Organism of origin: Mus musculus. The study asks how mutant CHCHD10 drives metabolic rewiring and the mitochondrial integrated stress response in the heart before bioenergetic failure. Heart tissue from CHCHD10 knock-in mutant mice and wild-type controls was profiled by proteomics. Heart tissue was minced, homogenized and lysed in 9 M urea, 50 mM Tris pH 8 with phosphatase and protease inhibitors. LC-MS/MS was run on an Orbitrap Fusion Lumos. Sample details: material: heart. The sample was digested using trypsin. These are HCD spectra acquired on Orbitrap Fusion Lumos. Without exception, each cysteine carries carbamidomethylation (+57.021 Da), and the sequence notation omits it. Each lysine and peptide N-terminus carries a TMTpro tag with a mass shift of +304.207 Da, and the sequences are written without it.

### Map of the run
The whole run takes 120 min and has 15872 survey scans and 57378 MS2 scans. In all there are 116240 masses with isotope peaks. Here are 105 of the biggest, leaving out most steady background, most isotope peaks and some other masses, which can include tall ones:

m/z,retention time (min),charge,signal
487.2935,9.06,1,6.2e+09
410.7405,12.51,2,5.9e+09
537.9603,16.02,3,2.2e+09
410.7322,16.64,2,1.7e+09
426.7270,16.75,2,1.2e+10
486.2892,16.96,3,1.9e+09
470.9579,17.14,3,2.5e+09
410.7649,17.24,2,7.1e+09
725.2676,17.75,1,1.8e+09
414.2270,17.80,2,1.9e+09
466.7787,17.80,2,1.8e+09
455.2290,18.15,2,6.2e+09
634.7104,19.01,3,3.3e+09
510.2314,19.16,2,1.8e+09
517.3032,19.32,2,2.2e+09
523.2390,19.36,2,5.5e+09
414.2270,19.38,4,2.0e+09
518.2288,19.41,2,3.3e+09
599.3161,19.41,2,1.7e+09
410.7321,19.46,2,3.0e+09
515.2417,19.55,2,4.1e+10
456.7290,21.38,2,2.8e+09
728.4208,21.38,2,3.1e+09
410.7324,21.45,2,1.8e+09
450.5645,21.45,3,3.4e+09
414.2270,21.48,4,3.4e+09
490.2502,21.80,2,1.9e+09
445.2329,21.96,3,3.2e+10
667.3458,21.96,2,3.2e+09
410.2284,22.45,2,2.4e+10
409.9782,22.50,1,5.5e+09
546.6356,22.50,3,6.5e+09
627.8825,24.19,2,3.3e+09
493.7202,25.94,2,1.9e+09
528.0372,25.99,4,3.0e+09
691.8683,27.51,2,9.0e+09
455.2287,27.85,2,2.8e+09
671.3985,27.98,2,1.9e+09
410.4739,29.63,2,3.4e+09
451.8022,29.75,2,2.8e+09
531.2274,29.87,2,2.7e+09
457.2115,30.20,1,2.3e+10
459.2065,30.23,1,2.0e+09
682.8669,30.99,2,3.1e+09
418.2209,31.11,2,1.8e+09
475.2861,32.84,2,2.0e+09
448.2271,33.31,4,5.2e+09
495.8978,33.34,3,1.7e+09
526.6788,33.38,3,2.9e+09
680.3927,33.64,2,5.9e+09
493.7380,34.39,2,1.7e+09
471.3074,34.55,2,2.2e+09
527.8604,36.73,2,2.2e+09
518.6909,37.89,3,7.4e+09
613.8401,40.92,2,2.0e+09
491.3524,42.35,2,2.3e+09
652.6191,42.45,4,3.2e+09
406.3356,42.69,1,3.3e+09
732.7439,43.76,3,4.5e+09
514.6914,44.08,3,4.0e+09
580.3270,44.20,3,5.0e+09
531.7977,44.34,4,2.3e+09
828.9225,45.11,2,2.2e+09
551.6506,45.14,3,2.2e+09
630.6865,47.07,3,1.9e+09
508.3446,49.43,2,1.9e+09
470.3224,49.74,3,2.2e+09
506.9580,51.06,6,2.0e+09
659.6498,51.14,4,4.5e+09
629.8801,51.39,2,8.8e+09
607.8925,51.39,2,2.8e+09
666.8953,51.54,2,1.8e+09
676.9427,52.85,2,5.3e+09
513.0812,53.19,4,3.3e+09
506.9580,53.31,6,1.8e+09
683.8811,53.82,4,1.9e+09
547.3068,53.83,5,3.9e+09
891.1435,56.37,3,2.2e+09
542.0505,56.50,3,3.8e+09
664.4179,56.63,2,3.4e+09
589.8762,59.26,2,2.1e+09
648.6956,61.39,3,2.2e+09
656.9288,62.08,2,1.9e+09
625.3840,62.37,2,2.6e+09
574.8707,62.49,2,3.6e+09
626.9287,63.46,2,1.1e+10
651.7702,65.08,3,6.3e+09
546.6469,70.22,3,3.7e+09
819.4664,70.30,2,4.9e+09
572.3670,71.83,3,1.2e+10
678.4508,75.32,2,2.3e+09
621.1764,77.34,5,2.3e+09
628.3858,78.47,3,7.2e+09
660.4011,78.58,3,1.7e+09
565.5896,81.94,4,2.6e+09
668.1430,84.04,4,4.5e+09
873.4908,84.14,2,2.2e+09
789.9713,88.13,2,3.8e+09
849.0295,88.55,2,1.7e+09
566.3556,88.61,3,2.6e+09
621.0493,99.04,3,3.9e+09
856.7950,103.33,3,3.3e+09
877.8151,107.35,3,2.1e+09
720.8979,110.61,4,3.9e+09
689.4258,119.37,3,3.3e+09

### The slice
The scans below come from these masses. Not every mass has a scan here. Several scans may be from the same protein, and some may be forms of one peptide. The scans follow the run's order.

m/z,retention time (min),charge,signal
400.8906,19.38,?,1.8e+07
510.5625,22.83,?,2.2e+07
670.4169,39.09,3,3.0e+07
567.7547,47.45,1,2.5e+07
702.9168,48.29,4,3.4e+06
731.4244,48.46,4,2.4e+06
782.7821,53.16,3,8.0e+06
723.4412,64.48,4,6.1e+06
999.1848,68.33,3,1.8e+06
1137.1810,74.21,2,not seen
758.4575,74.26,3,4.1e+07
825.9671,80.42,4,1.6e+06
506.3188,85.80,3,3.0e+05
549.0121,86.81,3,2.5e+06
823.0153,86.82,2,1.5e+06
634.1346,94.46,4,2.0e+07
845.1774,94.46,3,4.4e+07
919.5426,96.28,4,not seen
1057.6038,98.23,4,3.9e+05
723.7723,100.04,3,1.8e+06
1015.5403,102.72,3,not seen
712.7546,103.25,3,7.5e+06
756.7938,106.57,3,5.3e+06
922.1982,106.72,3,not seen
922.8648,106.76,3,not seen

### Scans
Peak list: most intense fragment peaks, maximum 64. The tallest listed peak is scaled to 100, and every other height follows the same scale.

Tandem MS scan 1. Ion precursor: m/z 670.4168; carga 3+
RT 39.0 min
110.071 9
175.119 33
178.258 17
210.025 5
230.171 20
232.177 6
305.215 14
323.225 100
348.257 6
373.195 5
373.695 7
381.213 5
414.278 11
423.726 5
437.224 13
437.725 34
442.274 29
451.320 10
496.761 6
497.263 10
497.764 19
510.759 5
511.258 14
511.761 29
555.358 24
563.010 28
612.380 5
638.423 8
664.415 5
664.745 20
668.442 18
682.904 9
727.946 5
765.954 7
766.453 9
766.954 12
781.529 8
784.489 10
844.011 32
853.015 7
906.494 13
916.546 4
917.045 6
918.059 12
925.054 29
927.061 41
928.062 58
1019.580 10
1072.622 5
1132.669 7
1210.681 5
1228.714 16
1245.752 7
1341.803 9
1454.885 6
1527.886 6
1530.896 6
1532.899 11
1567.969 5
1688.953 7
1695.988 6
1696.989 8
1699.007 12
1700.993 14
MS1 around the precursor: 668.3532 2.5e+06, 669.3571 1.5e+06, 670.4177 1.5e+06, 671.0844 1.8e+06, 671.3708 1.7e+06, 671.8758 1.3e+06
Proposed sequence: unassigned

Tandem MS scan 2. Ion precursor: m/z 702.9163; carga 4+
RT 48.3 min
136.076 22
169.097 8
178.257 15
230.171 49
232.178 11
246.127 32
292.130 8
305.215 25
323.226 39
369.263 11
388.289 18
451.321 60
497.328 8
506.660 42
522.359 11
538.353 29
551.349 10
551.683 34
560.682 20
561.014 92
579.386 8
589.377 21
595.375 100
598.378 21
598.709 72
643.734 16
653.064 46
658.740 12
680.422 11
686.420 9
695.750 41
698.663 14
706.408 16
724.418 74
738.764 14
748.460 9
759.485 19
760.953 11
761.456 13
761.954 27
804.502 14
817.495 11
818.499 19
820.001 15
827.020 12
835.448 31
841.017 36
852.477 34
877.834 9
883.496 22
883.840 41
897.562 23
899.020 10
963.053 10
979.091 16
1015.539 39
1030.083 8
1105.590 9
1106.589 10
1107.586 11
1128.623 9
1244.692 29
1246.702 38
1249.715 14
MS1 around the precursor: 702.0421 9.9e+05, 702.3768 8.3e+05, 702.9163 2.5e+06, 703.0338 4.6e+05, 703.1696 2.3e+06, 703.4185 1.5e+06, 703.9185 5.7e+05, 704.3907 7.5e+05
Proposed sequence: KSGKGFYIYQEGSK
How sure: 99%
Ion assignments: {"451.321": "y1", "538.353": "y2", "595.375": "y3", "724.418": "y4", "852.477": "y5", "1015.539": "y6", "1128.623": "y7", "369.263": "b1(2+)", "759.485": "b6(2+)", "506.660": "b6(3+)", "841.017": "b7(2+)", "561.014": "b7(3+)", "897.562": "b8(2+)", "598.709": "b8(3+)", "979.091": "b9(2+)", "653.064": "b9(3+)", "695.750": "b10(3+)", "738.764": "b11(3+)", "706.408": "y4-H2O", "835.448": "y5-NH3", "698.663": "precursor-NH3(4+)", "292.130": "int(YQ)", "136.076": "imm Y", "305.215": "cleaved tag"}

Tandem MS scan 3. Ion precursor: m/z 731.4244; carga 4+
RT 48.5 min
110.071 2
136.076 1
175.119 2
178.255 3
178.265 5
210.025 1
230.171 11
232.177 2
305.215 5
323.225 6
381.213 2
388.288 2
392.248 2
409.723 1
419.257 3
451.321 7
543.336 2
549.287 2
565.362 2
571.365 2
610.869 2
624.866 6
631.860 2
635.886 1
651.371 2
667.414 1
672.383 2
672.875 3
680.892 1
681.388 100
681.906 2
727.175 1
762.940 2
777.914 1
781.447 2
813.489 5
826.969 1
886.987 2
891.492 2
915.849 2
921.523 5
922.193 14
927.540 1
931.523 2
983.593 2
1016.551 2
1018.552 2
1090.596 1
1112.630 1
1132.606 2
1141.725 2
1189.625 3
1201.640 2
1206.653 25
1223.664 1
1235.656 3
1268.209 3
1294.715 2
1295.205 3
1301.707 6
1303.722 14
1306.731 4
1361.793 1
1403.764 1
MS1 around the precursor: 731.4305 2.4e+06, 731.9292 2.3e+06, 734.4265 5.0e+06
Proposed sequence: SGKGFYIYQEGSKNK
How sure: 99%
Ion assignments: {"451.321": "y1", "565.362": "y2", "1141.725": "y5", "571.365": "y5(2+)", "635.886": "y6(2+)", "781.447": "y8(2+)", "392.248": "b1", "543.336": "b5(2+)", "624.866": "b6(2+)", "762.940": "b8(2+)", "826.969": "b9(2+)", "891.492": "b10(2+)", "727.175": "precursor-NH3(4+)", "136.076": "imm Y", "305.215": "cleaved tag"}

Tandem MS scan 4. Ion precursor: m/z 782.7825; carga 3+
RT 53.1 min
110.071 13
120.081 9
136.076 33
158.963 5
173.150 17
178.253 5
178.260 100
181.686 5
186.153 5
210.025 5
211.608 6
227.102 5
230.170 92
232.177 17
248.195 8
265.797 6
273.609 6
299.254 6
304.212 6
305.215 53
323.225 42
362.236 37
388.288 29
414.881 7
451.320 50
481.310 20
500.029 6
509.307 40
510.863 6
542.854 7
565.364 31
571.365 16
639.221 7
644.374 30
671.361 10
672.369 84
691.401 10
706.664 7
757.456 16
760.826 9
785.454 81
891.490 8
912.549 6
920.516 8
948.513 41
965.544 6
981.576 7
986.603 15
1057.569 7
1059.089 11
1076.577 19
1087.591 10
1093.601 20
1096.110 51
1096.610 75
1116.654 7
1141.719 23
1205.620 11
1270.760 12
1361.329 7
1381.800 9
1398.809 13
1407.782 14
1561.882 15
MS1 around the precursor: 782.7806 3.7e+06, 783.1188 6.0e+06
Against scan 3, the neutral mass is about 576.34 Da lighter. Shared peaks include that scan's y1, y2, y5 and y5(2+).
Proposed sequence: GFYIYQEGSKNK
How sure: 99%
Ion assignments: {"451.320": "y1", "565.364": "y2", "542.854": "y4(2+)", "1141.719": "y5", "571.365": "y5(2+)", "1270.760": "y6", "1398.809": "y7", "1561.882": "y8", "362.236": "b1", "509.307": "b2", "672.369": "b3", "785.454": "b4", "948.513": "b5", "1076.577": "b6", "1205.620": "b7", "891.490": "b10(2+)", "1381.800": "y7-NH3", "691.401": "y7-NH3(2+)", "481.310": "a2", "644.374": "a3", "757.456": "a4", "920.516": "a5", "120.081": "imm F", "136.076": "imm Y", "305.215": "cleaved tag"}

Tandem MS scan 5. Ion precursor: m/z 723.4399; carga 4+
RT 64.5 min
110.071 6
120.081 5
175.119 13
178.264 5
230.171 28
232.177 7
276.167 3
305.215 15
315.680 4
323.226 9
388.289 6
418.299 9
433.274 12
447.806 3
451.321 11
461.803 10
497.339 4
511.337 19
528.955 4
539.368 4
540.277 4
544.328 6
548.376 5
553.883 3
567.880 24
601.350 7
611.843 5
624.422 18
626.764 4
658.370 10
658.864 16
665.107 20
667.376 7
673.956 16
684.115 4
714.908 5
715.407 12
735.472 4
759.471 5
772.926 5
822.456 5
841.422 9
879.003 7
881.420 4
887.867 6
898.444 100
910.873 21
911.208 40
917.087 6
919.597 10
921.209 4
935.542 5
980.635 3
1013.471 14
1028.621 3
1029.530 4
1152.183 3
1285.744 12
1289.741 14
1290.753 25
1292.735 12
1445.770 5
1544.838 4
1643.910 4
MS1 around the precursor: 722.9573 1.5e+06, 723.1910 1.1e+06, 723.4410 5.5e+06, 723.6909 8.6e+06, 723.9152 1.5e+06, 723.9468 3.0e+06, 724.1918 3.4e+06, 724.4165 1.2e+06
Proposed sequence: QGKVIIVVKDGPGFYTTR
How sure: 99%
Ion assignments: {"175.119": "y1", "276.167": "y2", "540.277": "y4", "841.422": "y7", "898.444": "y8", "1013.471": "y9", "1445.770": "y10", "1544.838": "y11", "772.926": "y11(2+)", "1643.910": "y12", "822.456": "y12(2+)", "879.003": "y13(2+)", "935.542": "y14(2+)", "433.274": "b1", "461.803": "b3(2+)", "511.337": "b4(2+)", "567.880": "b5(2+)", "624.422": "b6(2+)", "673.956": "b7(2+)", "626.764": "b9(3+)", "665.107": "b10(3+)", "684.115": "b11(3+)", "735.472": "b13(3+)", "881.420": "y8-NH3", "120.081": "imm F", "305.215": "cleaved tag"}

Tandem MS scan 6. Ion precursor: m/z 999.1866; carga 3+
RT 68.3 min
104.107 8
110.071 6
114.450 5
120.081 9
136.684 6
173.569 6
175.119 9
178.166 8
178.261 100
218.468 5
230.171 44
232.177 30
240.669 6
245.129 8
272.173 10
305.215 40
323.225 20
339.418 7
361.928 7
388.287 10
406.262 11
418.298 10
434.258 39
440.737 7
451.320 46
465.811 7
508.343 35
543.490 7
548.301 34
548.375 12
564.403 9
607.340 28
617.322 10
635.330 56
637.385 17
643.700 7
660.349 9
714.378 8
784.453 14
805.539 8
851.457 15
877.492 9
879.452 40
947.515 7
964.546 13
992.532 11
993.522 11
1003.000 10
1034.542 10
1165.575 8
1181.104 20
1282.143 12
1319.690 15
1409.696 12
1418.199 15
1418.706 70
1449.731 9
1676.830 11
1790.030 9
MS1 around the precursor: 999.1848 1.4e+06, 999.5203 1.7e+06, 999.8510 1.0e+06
Proposed sequence: ENSPFINNVEVERESYFEGK
How sure: 99%
Ion assignments: {"451.320": "y1", "508.343": "y2", "637.385": "y3", "784.453": "y4", "947.515": "y5", "1034.542": "y6", "660.349": "y8(2+)", "1181.104": "y17(2+)", "434.258": "b1", "548.301": "b2", "635.330": "b3", "879.452": "b5", "992.532": "b6", "1319.690": "b9", "1676.830": "b12", "617.322": "b3-H2O", "714.378": "b4-H2O", "406.262": "a1", "607.340": "a3", "851.457": "a5", "964.546": "a6", "245.129": "int(PF)", "120.081": "imm F", "305.215": "cleaved tag"}

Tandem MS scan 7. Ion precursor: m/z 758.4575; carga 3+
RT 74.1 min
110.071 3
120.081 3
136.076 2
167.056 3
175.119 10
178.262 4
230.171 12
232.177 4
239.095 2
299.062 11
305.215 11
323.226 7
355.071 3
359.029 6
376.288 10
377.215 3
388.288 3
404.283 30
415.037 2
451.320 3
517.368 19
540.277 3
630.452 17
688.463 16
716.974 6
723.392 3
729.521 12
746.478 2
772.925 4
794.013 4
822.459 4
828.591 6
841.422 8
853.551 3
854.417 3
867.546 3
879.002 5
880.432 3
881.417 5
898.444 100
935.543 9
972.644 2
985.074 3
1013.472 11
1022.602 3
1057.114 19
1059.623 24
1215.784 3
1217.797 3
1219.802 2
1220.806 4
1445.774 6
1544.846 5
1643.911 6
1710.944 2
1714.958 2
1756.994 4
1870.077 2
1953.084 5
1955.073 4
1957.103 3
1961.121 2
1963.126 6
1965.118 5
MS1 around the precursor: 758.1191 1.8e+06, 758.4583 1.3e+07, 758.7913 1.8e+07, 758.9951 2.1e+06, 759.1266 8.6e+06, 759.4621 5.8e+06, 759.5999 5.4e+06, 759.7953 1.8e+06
Compared with scan 5, this peptide measures about 617.38 Da lighter. The peaks in common include that scan's y9, y10, y11, y11(2+), y12, y12(2+), y13(2+) and y14(2+).
Proposed sequence: VIIVVKDGPGFYTTR
How sure: 99%
Ion assignments: {"175.119": "y1", "377.215": "y3", "540.277": "y4", "841.422": "y7", "898.444": "y8", "1013.472": "y9", "1445.774": "y10", "723.392": "y10(2+)", "1544.846": "y11", "772.925": "y11(2+)", "1643.911": "y12", "822.459": "y12(2+)", "1756.994": "y13", "879.002": "y13(2+)", "1870.077": "y14", "935.543": "y14(2+)", "404.283": "b1", "517.368": "b2", "630.452": "b3", "729.521": "b4", "828.591": "b5", "688.463": "b7(2+)", "716.974": "b8(2+)", "794.013": "b10(2+)", "867.546": "b11(2+)", "880.432": "y8-H2O", "881.417": "y8-NH3", "376.288": "a1", "746.478": "int(VVKD)", "120.081": "imm F", "136.076": "imm Y", "305.215": "cleaved tag"}

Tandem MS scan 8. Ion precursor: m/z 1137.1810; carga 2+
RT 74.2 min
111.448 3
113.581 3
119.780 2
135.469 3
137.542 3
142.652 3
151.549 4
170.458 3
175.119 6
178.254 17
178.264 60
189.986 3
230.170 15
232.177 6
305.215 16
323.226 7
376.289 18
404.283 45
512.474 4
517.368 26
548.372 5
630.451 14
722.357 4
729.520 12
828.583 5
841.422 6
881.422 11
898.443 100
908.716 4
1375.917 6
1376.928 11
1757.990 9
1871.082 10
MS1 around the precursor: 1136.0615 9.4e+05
Same neutral mass as scan 7, in a different charge state and at about the same time. The peaks in common include that scan's b1, b2, b3, b4, b5, y1, y7 and y8.
Proposed sequence: VIIVVKDGPGFYTTR
How sure: 99%
Ion assignments: {"175.119": "y1", "841.422": "y7", "898.443": "y8", "404.283": "b1", "517.368": "b2", "630.451": "b3", "729.520": "b4", "828.583": "b5", "1375.917": "b7", "881.422": "y8-NH3", "376.289": "a1", "305.215": "cleaved tag"}

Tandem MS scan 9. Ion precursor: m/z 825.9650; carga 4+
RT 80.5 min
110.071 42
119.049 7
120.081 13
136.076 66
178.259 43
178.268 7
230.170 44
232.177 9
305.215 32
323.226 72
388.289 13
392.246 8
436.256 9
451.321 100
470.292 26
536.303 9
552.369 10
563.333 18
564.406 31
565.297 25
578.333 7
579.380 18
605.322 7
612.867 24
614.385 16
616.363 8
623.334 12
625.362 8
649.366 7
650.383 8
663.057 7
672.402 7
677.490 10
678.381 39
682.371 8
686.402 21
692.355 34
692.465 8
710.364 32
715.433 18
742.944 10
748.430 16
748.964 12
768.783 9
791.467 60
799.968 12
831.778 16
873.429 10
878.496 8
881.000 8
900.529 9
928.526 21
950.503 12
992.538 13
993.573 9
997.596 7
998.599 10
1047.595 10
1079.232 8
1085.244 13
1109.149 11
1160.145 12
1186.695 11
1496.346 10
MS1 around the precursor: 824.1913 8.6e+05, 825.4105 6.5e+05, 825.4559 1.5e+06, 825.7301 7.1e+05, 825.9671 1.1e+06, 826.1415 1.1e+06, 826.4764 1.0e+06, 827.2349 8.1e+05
Proposed sequence: none found

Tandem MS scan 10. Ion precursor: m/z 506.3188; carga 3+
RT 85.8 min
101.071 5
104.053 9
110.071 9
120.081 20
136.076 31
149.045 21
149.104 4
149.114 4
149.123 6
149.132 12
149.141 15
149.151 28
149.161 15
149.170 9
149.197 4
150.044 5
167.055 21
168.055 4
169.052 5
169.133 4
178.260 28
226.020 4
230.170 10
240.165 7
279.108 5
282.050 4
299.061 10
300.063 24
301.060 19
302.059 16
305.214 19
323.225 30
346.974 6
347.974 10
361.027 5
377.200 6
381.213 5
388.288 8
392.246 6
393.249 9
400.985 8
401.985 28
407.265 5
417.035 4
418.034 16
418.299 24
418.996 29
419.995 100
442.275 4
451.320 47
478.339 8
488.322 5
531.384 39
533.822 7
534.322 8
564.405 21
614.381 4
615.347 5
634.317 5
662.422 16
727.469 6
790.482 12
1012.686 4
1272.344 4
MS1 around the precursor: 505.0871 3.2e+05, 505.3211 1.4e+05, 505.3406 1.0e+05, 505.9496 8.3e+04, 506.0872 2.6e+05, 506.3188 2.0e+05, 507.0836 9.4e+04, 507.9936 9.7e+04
Proposed sequence: LIMQYLK
How sure: 90%
Ion assignments: {"451.320": "y1", "564.405": "y2", "727.469": "y3", "418.299": "b1", "531.384": "b2", "662.422": "b3", "790.482": "b4", "101.071": "imm Q", "104.053": "imm M", "136.076": "imm Y", "305.214": "cleaved tag"}

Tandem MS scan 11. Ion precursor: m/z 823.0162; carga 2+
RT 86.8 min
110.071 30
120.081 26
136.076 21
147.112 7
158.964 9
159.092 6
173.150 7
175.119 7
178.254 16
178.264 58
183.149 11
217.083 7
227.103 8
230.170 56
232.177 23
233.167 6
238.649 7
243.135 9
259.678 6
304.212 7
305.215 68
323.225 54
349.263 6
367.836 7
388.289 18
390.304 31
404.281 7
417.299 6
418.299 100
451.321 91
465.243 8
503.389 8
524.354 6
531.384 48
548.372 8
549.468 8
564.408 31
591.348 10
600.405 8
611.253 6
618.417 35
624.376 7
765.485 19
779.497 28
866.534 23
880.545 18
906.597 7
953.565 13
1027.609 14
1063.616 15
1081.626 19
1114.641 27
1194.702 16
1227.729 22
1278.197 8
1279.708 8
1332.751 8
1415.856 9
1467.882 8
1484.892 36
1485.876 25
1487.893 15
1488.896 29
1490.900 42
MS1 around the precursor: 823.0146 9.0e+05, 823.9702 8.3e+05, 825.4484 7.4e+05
Proposed sequence: LLSFTSQLK
How sure: 99%
Ion assignments: {"451.321": "y1", "564.408": "y2", "779.497": "y4", "880.545": "y5", "1027.609": "y6", "1114.641": "y7", "1227.729": "y8", "418.299": "b1", "531.384": "b2", "618.417": "b3", "765.485": "b4", "866.534": "b5", "953.565": "b6", "1081.626": "b7", "1194.702": "b8", "600.405": "b3-H2O", "1063.616": "b7-H2O", "390.304": "a1", "503.389": "a2", "120.081": "imm F", "305.215": "cleaved tag"}

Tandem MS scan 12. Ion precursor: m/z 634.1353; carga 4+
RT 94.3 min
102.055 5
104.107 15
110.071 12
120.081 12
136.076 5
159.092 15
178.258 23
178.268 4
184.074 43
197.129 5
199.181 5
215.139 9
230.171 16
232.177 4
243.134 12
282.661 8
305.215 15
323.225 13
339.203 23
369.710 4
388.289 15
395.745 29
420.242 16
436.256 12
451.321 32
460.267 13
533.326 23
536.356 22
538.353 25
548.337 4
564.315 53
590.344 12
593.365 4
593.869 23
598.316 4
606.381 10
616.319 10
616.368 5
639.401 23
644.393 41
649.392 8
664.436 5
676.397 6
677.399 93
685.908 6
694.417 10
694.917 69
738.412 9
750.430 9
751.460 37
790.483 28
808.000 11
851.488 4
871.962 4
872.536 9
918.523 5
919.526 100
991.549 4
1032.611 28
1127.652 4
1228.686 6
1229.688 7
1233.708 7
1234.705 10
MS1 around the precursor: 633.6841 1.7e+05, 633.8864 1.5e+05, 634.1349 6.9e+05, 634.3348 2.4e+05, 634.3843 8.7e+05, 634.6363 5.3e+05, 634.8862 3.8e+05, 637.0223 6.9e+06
Proposed sequence: MQLLEIITTDKTSK
How sure: 99%
Ion assignments: {"451.321": "y1", "538.353": "y2", "639.401": "y3", "536.356": "y4(2+)", "593.869": "y5(2+)", "644.393": "y6(2+)", "694.917": "y7(2+)", "751.460": "y8(2+)", "808.000": "y9(2+)", "436.256": "b1", "564.315": "b2", "677.399": "b3", "790.483": "b4", "919.526": "b5", "1032.611": "b6", "685.908": "y7-H2O(2+)", "197.129": "int(IT-H2O)", "215.139": "int(IT)", "243.134": "int(LE)", "548.337": "int(DK)", "750.430": "int(TTDK)", "102.055": "imm E", "305.215": "cleaved tag"}

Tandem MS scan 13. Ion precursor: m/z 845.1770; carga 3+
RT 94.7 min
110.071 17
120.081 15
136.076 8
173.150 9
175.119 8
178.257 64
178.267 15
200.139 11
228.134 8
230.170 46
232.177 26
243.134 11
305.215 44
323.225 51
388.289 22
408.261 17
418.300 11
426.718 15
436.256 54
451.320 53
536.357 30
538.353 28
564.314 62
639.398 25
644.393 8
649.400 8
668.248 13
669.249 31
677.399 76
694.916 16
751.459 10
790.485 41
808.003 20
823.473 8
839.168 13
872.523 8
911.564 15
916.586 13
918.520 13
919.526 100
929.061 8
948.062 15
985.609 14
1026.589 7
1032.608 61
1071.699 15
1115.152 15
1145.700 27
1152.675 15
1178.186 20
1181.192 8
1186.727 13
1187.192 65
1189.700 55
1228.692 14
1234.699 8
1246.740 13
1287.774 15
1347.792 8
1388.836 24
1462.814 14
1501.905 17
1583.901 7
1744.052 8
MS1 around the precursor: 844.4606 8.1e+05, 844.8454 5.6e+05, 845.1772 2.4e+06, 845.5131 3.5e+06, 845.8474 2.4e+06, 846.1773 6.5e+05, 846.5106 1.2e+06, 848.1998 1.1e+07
Same neutral mass as scan 12, at another charge and at about the same time. The peaks in common include that scan's y1, y2, y3, y4(2+), y6(2+), y7(2+), y8(2+) and y9(2+).
Proposed sequence: MQLLEIITTDKTSK
How sure: 99%
Ion assignments: {"451.320": "y1", "538.353": "y2", "639.398": "y3", "1071.699": "y4", "536.357": "y4(2+)", "1186.727": "y5", "1287.774": "y6", "644.393": "y6(2+)", "1388.836": "y7", "694.916": "y7(2+)", "1501.905": "y8", "751.459": "y8(2+)", "808.003": "y9(2+)", "1744.052": "y10", "872.523": "y10(2+)", "929.061": "y11(2+)", "985.609": "y12(2+)", "436.256": "b1", "564.314": "b2", "677.399": "b3", "790.485": "b4", "919.526": "b5", "1032.608": "b6", "1145.700": "b7", "1246.740": "b8", "1347.792": "b9", "1462.814": "b10", "948.062": "b11(2+)", "408.261": "a1", "649.400": "a3", "839.168": "precursor-H2O(3+)", "243.134": "int(LE)", "305.215": "cleaved tag"}

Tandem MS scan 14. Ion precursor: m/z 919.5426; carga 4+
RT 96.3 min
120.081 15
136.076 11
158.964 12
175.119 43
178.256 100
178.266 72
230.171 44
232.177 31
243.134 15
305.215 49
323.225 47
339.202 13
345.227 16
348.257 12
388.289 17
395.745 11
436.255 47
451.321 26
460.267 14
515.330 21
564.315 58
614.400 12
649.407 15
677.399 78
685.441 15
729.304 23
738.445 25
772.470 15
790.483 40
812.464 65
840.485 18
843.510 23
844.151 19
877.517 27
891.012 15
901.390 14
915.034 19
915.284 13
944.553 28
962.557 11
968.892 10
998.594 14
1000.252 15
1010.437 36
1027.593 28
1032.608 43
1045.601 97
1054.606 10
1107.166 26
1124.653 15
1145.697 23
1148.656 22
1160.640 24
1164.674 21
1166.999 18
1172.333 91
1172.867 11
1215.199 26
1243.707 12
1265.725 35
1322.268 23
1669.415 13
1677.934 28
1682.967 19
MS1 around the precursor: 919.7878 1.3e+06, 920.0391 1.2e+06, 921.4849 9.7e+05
Relative to scan 12, this peptide measures about 1141.63 Da heavier. The peaks in common include that scan's b1, b2, b3, b4 and b6. Moved by the same mass, divided by the ion's charge: that scan's y4(2+) to 1107.166 (y16(2+) here), y5(2+) to 1164.674 (y17(2+) here), y6(2+) to 1215.199 (y18(2+) here), y7(2+) to 1265.725 (y19(2+) here), y8(2+) to 1322.268 (y20(2+) here).
Proposed sequence: MQLLEIITTDKTSKDTTASAVAVGLR
How sure: 90%
Ion assignments: {"175.119": "y1", "345.227": "y3", "515.330": "y5", "614.400": "y6", "685.441": "y7", "772.470": "y8", "843.510": "y9", "944.553": "y10", "1045.601": "y11", "1160.640": "y12", "840.485": "y14(2+)", "891.012": "y15(2+)", "1107.166": "y16(2+)", "738.445": "y16(3+)", "1164.674": "y17(2+)", "1215.199": "y18(2+)", "1265.725": "y19(2+)", "844.151": "y19(3+)", "1322.268": "y20(2+)", "962.557": "y22(3+)", "1000.252": "y23(3+)", "436.255": "b1", "564.315": "b2", "677.399": "b3", "790.483": "b4", "1032.608": "b6", "1145.697": "b7", "998.594": "b12(2+)", "877.517": "b15(3+)", "1027.593": "y11-H2O", "649.407": "a3", "915.034": "precursor-H2O(4+)", "915.284": "precursor-NH3(4+)", "243.134": "int(LE)", "305.215": "cleaved tag"}

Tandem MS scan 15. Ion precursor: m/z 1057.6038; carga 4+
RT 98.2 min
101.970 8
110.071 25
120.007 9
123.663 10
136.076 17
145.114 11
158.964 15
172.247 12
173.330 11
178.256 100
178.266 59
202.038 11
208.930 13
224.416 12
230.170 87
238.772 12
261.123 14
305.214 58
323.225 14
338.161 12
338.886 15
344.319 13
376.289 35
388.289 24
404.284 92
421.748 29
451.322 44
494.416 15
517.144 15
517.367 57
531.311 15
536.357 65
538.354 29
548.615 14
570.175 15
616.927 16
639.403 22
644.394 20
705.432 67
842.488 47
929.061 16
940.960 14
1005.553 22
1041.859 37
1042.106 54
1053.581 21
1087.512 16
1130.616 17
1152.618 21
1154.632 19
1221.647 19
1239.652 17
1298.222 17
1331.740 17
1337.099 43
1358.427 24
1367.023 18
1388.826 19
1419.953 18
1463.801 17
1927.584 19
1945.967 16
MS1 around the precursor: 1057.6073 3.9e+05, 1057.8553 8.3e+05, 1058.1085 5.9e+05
Against scan 12, this peptide measures about 1693.87 Da heavier. The peaks in common include scan 12's y1, y2, y3, y4(2+) and y6(2+).
Proposed sequence: VIGMHYFSPVDKM(ox)QLLEIITTDKTSK
How sure: 99%
Ion assignments: {"451.322": "y1", "538.354": "y2", "639.403": "y3", "536.357": "y4(2+)", "644.394": "y6(2+)", "1388.826": "y7", "929.061": "y11(2+)", "404.284": "b1", "517.367": "b2", "705.432": "b4", "842.488": "b5", "421.748": "b5(2+)", "1005.553": "b6", "1152.618": "b7", "1239.652": "b8", "1221.647": "b8-H2O", "376.289": "a1", "110.071": "imm H", "136.076": "imm Y", "305.214": "cleaved tag"}

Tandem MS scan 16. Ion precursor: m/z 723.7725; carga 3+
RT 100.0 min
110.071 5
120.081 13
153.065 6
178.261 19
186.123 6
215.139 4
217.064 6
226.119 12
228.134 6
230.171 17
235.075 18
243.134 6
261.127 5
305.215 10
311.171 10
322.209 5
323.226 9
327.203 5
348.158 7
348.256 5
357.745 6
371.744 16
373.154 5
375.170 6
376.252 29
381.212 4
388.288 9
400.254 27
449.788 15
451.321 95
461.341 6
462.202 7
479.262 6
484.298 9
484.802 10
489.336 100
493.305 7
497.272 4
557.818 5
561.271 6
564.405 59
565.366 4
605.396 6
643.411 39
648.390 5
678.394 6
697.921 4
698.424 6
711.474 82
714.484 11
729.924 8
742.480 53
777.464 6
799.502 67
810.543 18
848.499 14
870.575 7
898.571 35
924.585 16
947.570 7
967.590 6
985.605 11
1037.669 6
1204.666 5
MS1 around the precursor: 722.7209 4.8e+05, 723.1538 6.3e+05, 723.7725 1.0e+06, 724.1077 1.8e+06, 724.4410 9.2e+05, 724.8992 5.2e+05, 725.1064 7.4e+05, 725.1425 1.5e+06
Proposed sequence: ALPGVGVSM(ox)LNVFLK
How sure: 99%
Ion assignments: {"451.321": "y1", "564.405": "y2", "711.474": "y3", "810.543": "y4", "924.585": "y5", "1037.669": "y6", "376.252": "b1", "489.336": "b2", "643.411": "b4", "742.480": "b5", "799.502": "b6", "898.571": "b7", "985.605": "b8", "967.590": "b8-H2O", "348.256": "a1", "461.341": "a2", "714.484": "a5", "870.575": "a7", "217.064": "int(SM(ox)-H2O)", "228.134": "int(LN)", "235.075": "int(SM(ox))", "261.127": "int(M(ox)L)", "311.171": "int(PGVG)", "327.203": "int(LNV)", "348.158": "int(SM(ox)L)", "375.170": "int(M(ox)LN)", "462.202": "int(SM(ox)LN)", "497.272": "int(PGVGVS)", "120.081": "imm F", "305.215": "cleaved tag"}

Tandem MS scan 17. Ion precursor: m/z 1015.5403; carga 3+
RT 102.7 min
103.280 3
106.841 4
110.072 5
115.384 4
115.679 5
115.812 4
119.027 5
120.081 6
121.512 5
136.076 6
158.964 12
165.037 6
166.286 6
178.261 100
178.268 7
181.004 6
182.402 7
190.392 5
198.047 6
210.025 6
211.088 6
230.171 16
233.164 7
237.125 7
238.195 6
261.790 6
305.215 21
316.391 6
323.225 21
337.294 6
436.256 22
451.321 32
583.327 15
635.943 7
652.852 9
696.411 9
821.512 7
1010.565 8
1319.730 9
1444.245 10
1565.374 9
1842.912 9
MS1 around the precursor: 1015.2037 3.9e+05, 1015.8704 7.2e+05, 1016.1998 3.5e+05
Proposed sequence: no reliable match

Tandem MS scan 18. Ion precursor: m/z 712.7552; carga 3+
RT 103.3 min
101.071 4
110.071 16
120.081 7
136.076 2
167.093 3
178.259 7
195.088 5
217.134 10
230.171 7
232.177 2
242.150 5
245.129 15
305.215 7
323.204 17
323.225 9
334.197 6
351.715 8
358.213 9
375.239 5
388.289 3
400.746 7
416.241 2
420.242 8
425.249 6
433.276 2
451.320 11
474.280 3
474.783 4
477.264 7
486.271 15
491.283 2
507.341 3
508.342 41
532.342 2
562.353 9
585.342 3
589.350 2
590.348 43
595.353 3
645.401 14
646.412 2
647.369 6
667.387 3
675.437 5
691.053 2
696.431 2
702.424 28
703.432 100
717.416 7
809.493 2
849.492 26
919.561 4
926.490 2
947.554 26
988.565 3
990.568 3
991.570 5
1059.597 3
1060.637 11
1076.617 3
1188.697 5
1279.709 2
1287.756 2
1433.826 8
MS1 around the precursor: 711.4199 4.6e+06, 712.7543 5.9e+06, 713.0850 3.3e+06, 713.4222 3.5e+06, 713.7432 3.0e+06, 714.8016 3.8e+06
Proposed sequence: DGIIPFLQVFGHGK
How sure: 99%
Ion assignments: {"451.320": "y1", "508.342": "y2", "645.401": "y3", "323.204": "y3(2+)", "702.424": "y4", "351.715": "y4(2+)", "849.492": "y5", "425.249": "y5(2+)", "474.783": "y6(2+)", "1076.617": "y7", "595.353": "y8(2+)", "1433.826": "y10", "717.416": "y10(2+)", "420.242": "b1", "477.264": "b2", "590.348": "b3", "703.432": "b4", "947.554": "b6", "1060.637": "b7", "1188.697": "b8", "1287.756": "b9", "1059.597": "y7-NH3", "562.353": "a3", "675.437": "a4", "919.561": "a6", "167.093": "int(GH-CO)", "195.088": "int(GH)", "217.134": "int(PF-CO)", "242.150": "int(LQ)", "245.129": "int(PF)", "358.213": "int(IPF)", "486.271": "int(PFLQ)", "585.342": "int(PFLQV)", "101.071": "imm Q", "110.071": "imm H", "120.081": "imm F", "305.215": "cleaved tag"}

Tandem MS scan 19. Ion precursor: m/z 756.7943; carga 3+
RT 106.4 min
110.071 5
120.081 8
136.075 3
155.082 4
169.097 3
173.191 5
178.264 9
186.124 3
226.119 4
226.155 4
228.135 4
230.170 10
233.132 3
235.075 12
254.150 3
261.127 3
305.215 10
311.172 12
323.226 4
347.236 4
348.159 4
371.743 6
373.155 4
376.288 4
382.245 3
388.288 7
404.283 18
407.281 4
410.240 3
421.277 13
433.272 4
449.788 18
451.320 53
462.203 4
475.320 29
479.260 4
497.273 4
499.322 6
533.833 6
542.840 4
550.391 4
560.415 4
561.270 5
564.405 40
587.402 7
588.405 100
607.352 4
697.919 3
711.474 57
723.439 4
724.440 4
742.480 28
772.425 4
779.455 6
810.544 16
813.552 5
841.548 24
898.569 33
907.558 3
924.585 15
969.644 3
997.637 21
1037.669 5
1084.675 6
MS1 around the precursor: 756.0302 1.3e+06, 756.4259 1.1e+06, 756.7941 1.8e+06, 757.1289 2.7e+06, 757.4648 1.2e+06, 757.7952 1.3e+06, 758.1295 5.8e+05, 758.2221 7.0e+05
Relative to scan 16, the neutral mass is about 99.07 Da heavier. Recurring here: scan 16's y1, y2, y3, y4, y5 and y6. Shifted by that mass: scan 16's b1 to 475.320 (b2 here), b2 to 588.405 (b3 here), b4 to 742.480 (b5 here), b5 to 841.548 (b6 here), b6 to 898.569 (b7 here).
Proposed sequence: VALPGVGVSM(ox)LNVFLK
How sure: 99%
Ion assignments: {"451.320": "y1", "564.405": "y2", "711.474": "y3", "810.544": "y4", "924.585": "y5", "1037.669": "y6", "404.283": "b1", "475.320": "b2", "588.405": "b3", "742.480": "b5", "841.548": "b6", "898.569": "b7", "997.637": "b8", "1084.675": "b9", "907.558": "y5-NH3", "376.288": "a1", "560.415": "a3", "813.552": "a6", "969.644": "a8", "155.082": "int(PG)", "228.135": "int(LN)", "233.132": "int(M(ox)L-CO)", "235.075": "int(SM(ox))", "254.150": "int(PGV)", "261.127": "int(M(ox)L)", "311.172": "int(PGVG)", "348.159": "int(SM(ox)L)", "410.240": "int(PGVGV)", "462.203": "int(SM(ox)LN)", "497.273": "int(PGVGVS)", "120.081": "imm F", "305.215": "cleaved tag"}

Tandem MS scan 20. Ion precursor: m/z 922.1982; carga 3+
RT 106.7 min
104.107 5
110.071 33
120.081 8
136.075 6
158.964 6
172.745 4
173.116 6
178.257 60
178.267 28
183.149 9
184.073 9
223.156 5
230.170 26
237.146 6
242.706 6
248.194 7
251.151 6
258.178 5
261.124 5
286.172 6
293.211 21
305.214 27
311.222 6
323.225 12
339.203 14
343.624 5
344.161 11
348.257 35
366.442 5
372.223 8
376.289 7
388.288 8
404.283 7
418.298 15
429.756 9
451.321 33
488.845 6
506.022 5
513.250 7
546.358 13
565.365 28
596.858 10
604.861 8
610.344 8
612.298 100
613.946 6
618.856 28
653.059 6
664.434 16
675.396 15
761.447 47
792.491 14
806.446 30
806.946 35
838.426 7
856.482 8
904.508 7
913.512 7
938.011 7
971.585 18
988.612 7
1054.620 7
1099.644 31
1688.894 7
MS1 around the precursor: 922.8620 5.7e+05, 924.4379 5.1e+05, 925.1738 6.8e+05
Proposed sequence: LQTNPLQHLFDVYVQVNK
How sure: 99%
Ion assignments: {"451.321": "y1", "565.365": "y2", "664.434": "y3", "792.491": "y4", "1054.620": "y6", "418.298": "b1", "546.358": "b2", "761.447": "b4", "971.585": "b6", "1099.644": "b7", "618.856": "b8(2+)", "675.396": "b9(2+)", "806.446": "b11(2+)", "610.344": "b8-NH3(2+)", "339.203": "int(PLQ)", "513.250": "int(HLFD)", "110.071": "imm H", "120.081": "imm F", "136.075": "imm Y", "305.214": "cleaved tag", "806.946": "b11(2+) isotope"}

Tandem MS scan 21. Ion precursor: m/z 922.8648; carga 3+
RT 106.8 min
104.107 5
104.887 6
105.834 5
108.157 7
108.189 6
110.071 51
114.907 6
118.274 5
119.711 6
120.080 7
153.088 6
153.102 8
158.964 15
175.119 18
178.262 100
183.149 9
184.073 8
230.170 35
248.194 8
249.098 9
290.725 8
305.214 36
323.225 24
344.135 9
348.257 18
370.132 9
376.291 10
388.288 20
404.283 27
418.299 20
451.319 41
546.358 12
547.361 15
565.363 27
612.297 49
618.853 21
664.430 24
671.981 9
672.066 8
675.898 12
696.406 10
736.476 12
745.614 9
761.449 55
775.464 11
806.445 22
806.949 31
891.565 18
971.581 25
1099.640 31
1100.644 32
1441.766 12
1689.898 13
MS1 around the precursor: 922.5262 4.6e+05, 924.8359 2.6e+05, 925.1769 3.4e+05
Proposed sequence: LQTNPLQHLFDVYVQVNK via the M+2 peak
How sure: 99%
Ion assignments: {"451.319": "y1", "565.363": "y2", "664.430": "y3", "891.565": "y5", "418.299": "b1", "546.358": "b2", "761.449": "b4", "971.581": "b6", "1099.640": "b7", "618.853": "b8(2+)", "806.445": "b11(2+)", "775.464": "y4-NH3", "110.071": "imm H", "120.080": "imm F", "305.214": "cleaved tag", "547.361": "b2 isotope", "806.949": "b11(2+) isotope", "1100.644": "b7 isotope"}

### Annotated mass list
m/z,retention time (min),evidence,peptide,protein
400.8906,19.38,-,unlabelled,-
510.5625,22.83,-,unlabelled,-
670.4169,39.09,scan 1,unlabelled,-
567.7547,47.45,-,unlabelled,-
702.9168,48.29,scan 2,KSGKGFYIYQEGSK,Hadha
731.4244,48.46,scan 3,SGKGFYIYQEGSKNK,Hadha
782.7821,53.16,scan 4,GFYIYQEGSKNK,Hadha
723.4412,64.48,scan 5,QGKVIIVVKDGPGFYTTR,Hadha
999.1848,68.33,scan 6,ENSPFINNVEVERESYFEGK,Slc12a7
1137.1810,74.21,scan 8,VIIVVKDGPGFYTTR,Hadha
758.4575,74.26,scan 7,VIIVVKDGPGFYTTR,Hadha
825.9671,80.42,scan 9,unlabelled,-
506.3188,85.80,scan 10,LIMQYLK,Smu1
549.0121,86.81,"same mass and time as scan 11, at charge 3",LLSFTSQLK,Slc12a7
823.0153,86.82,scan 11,LLSFTSQLK,Slc12a7
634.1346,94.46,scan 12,MQLLEIITTDKTSK,Hadha
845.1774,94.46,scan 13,MQLLEIITTDKTSK,Hadha
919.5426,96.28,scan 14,MQLLEIITTDKTSKDTTASAVAVGLR,Hadha
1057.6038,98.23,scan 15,VIGMHYFSPVDKM(ox)QLLEIITTDKTSK,Hadha
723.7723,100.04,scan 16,ALPGVGVSM(ox)LNVFLK,Cox6a1
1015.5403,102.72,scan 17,unlabelled,-
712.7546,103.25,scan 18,DGIIPFLQVFGHGK,Slc12a7
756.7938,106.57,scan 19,VALPGVGVSM(ox)LNVFLK,Cox6a1
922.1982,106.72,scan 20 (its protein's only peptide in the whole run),LQTNPLQHLFDVYVQVNK,Rars2 (rests on one peptide)
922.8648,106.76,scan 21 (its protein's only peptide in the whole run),LQTNPLQHLFDVYVQVNK via the M+2 peak,Rars2 (rests on one peptide)

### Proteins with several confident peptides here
- Scans 2, 3, 4, 5, 7, 8, 12, 13, 14 and 15: 8 peptides of Trifunctional enzyme subunit alpha, mitochondrial (Hadha, Q8BMS1). These scans cover residues 494-549 and 631-646 of its 763 residues.
- Scans 6, 11 and 18: 3 peptides of Solute carrier family 12 member 7 (Slc12a7, Q9WVL3). These scans cover residues 48-67, 536-549 and 711-719 of its 1083 residues.
- Scans 16 and 19: 2 peptides of Cytochrome c oxidase subunit 6A1, mitochondrial (Cox6a1, P43024). These scans cover residues 47-62 of its 111 residues.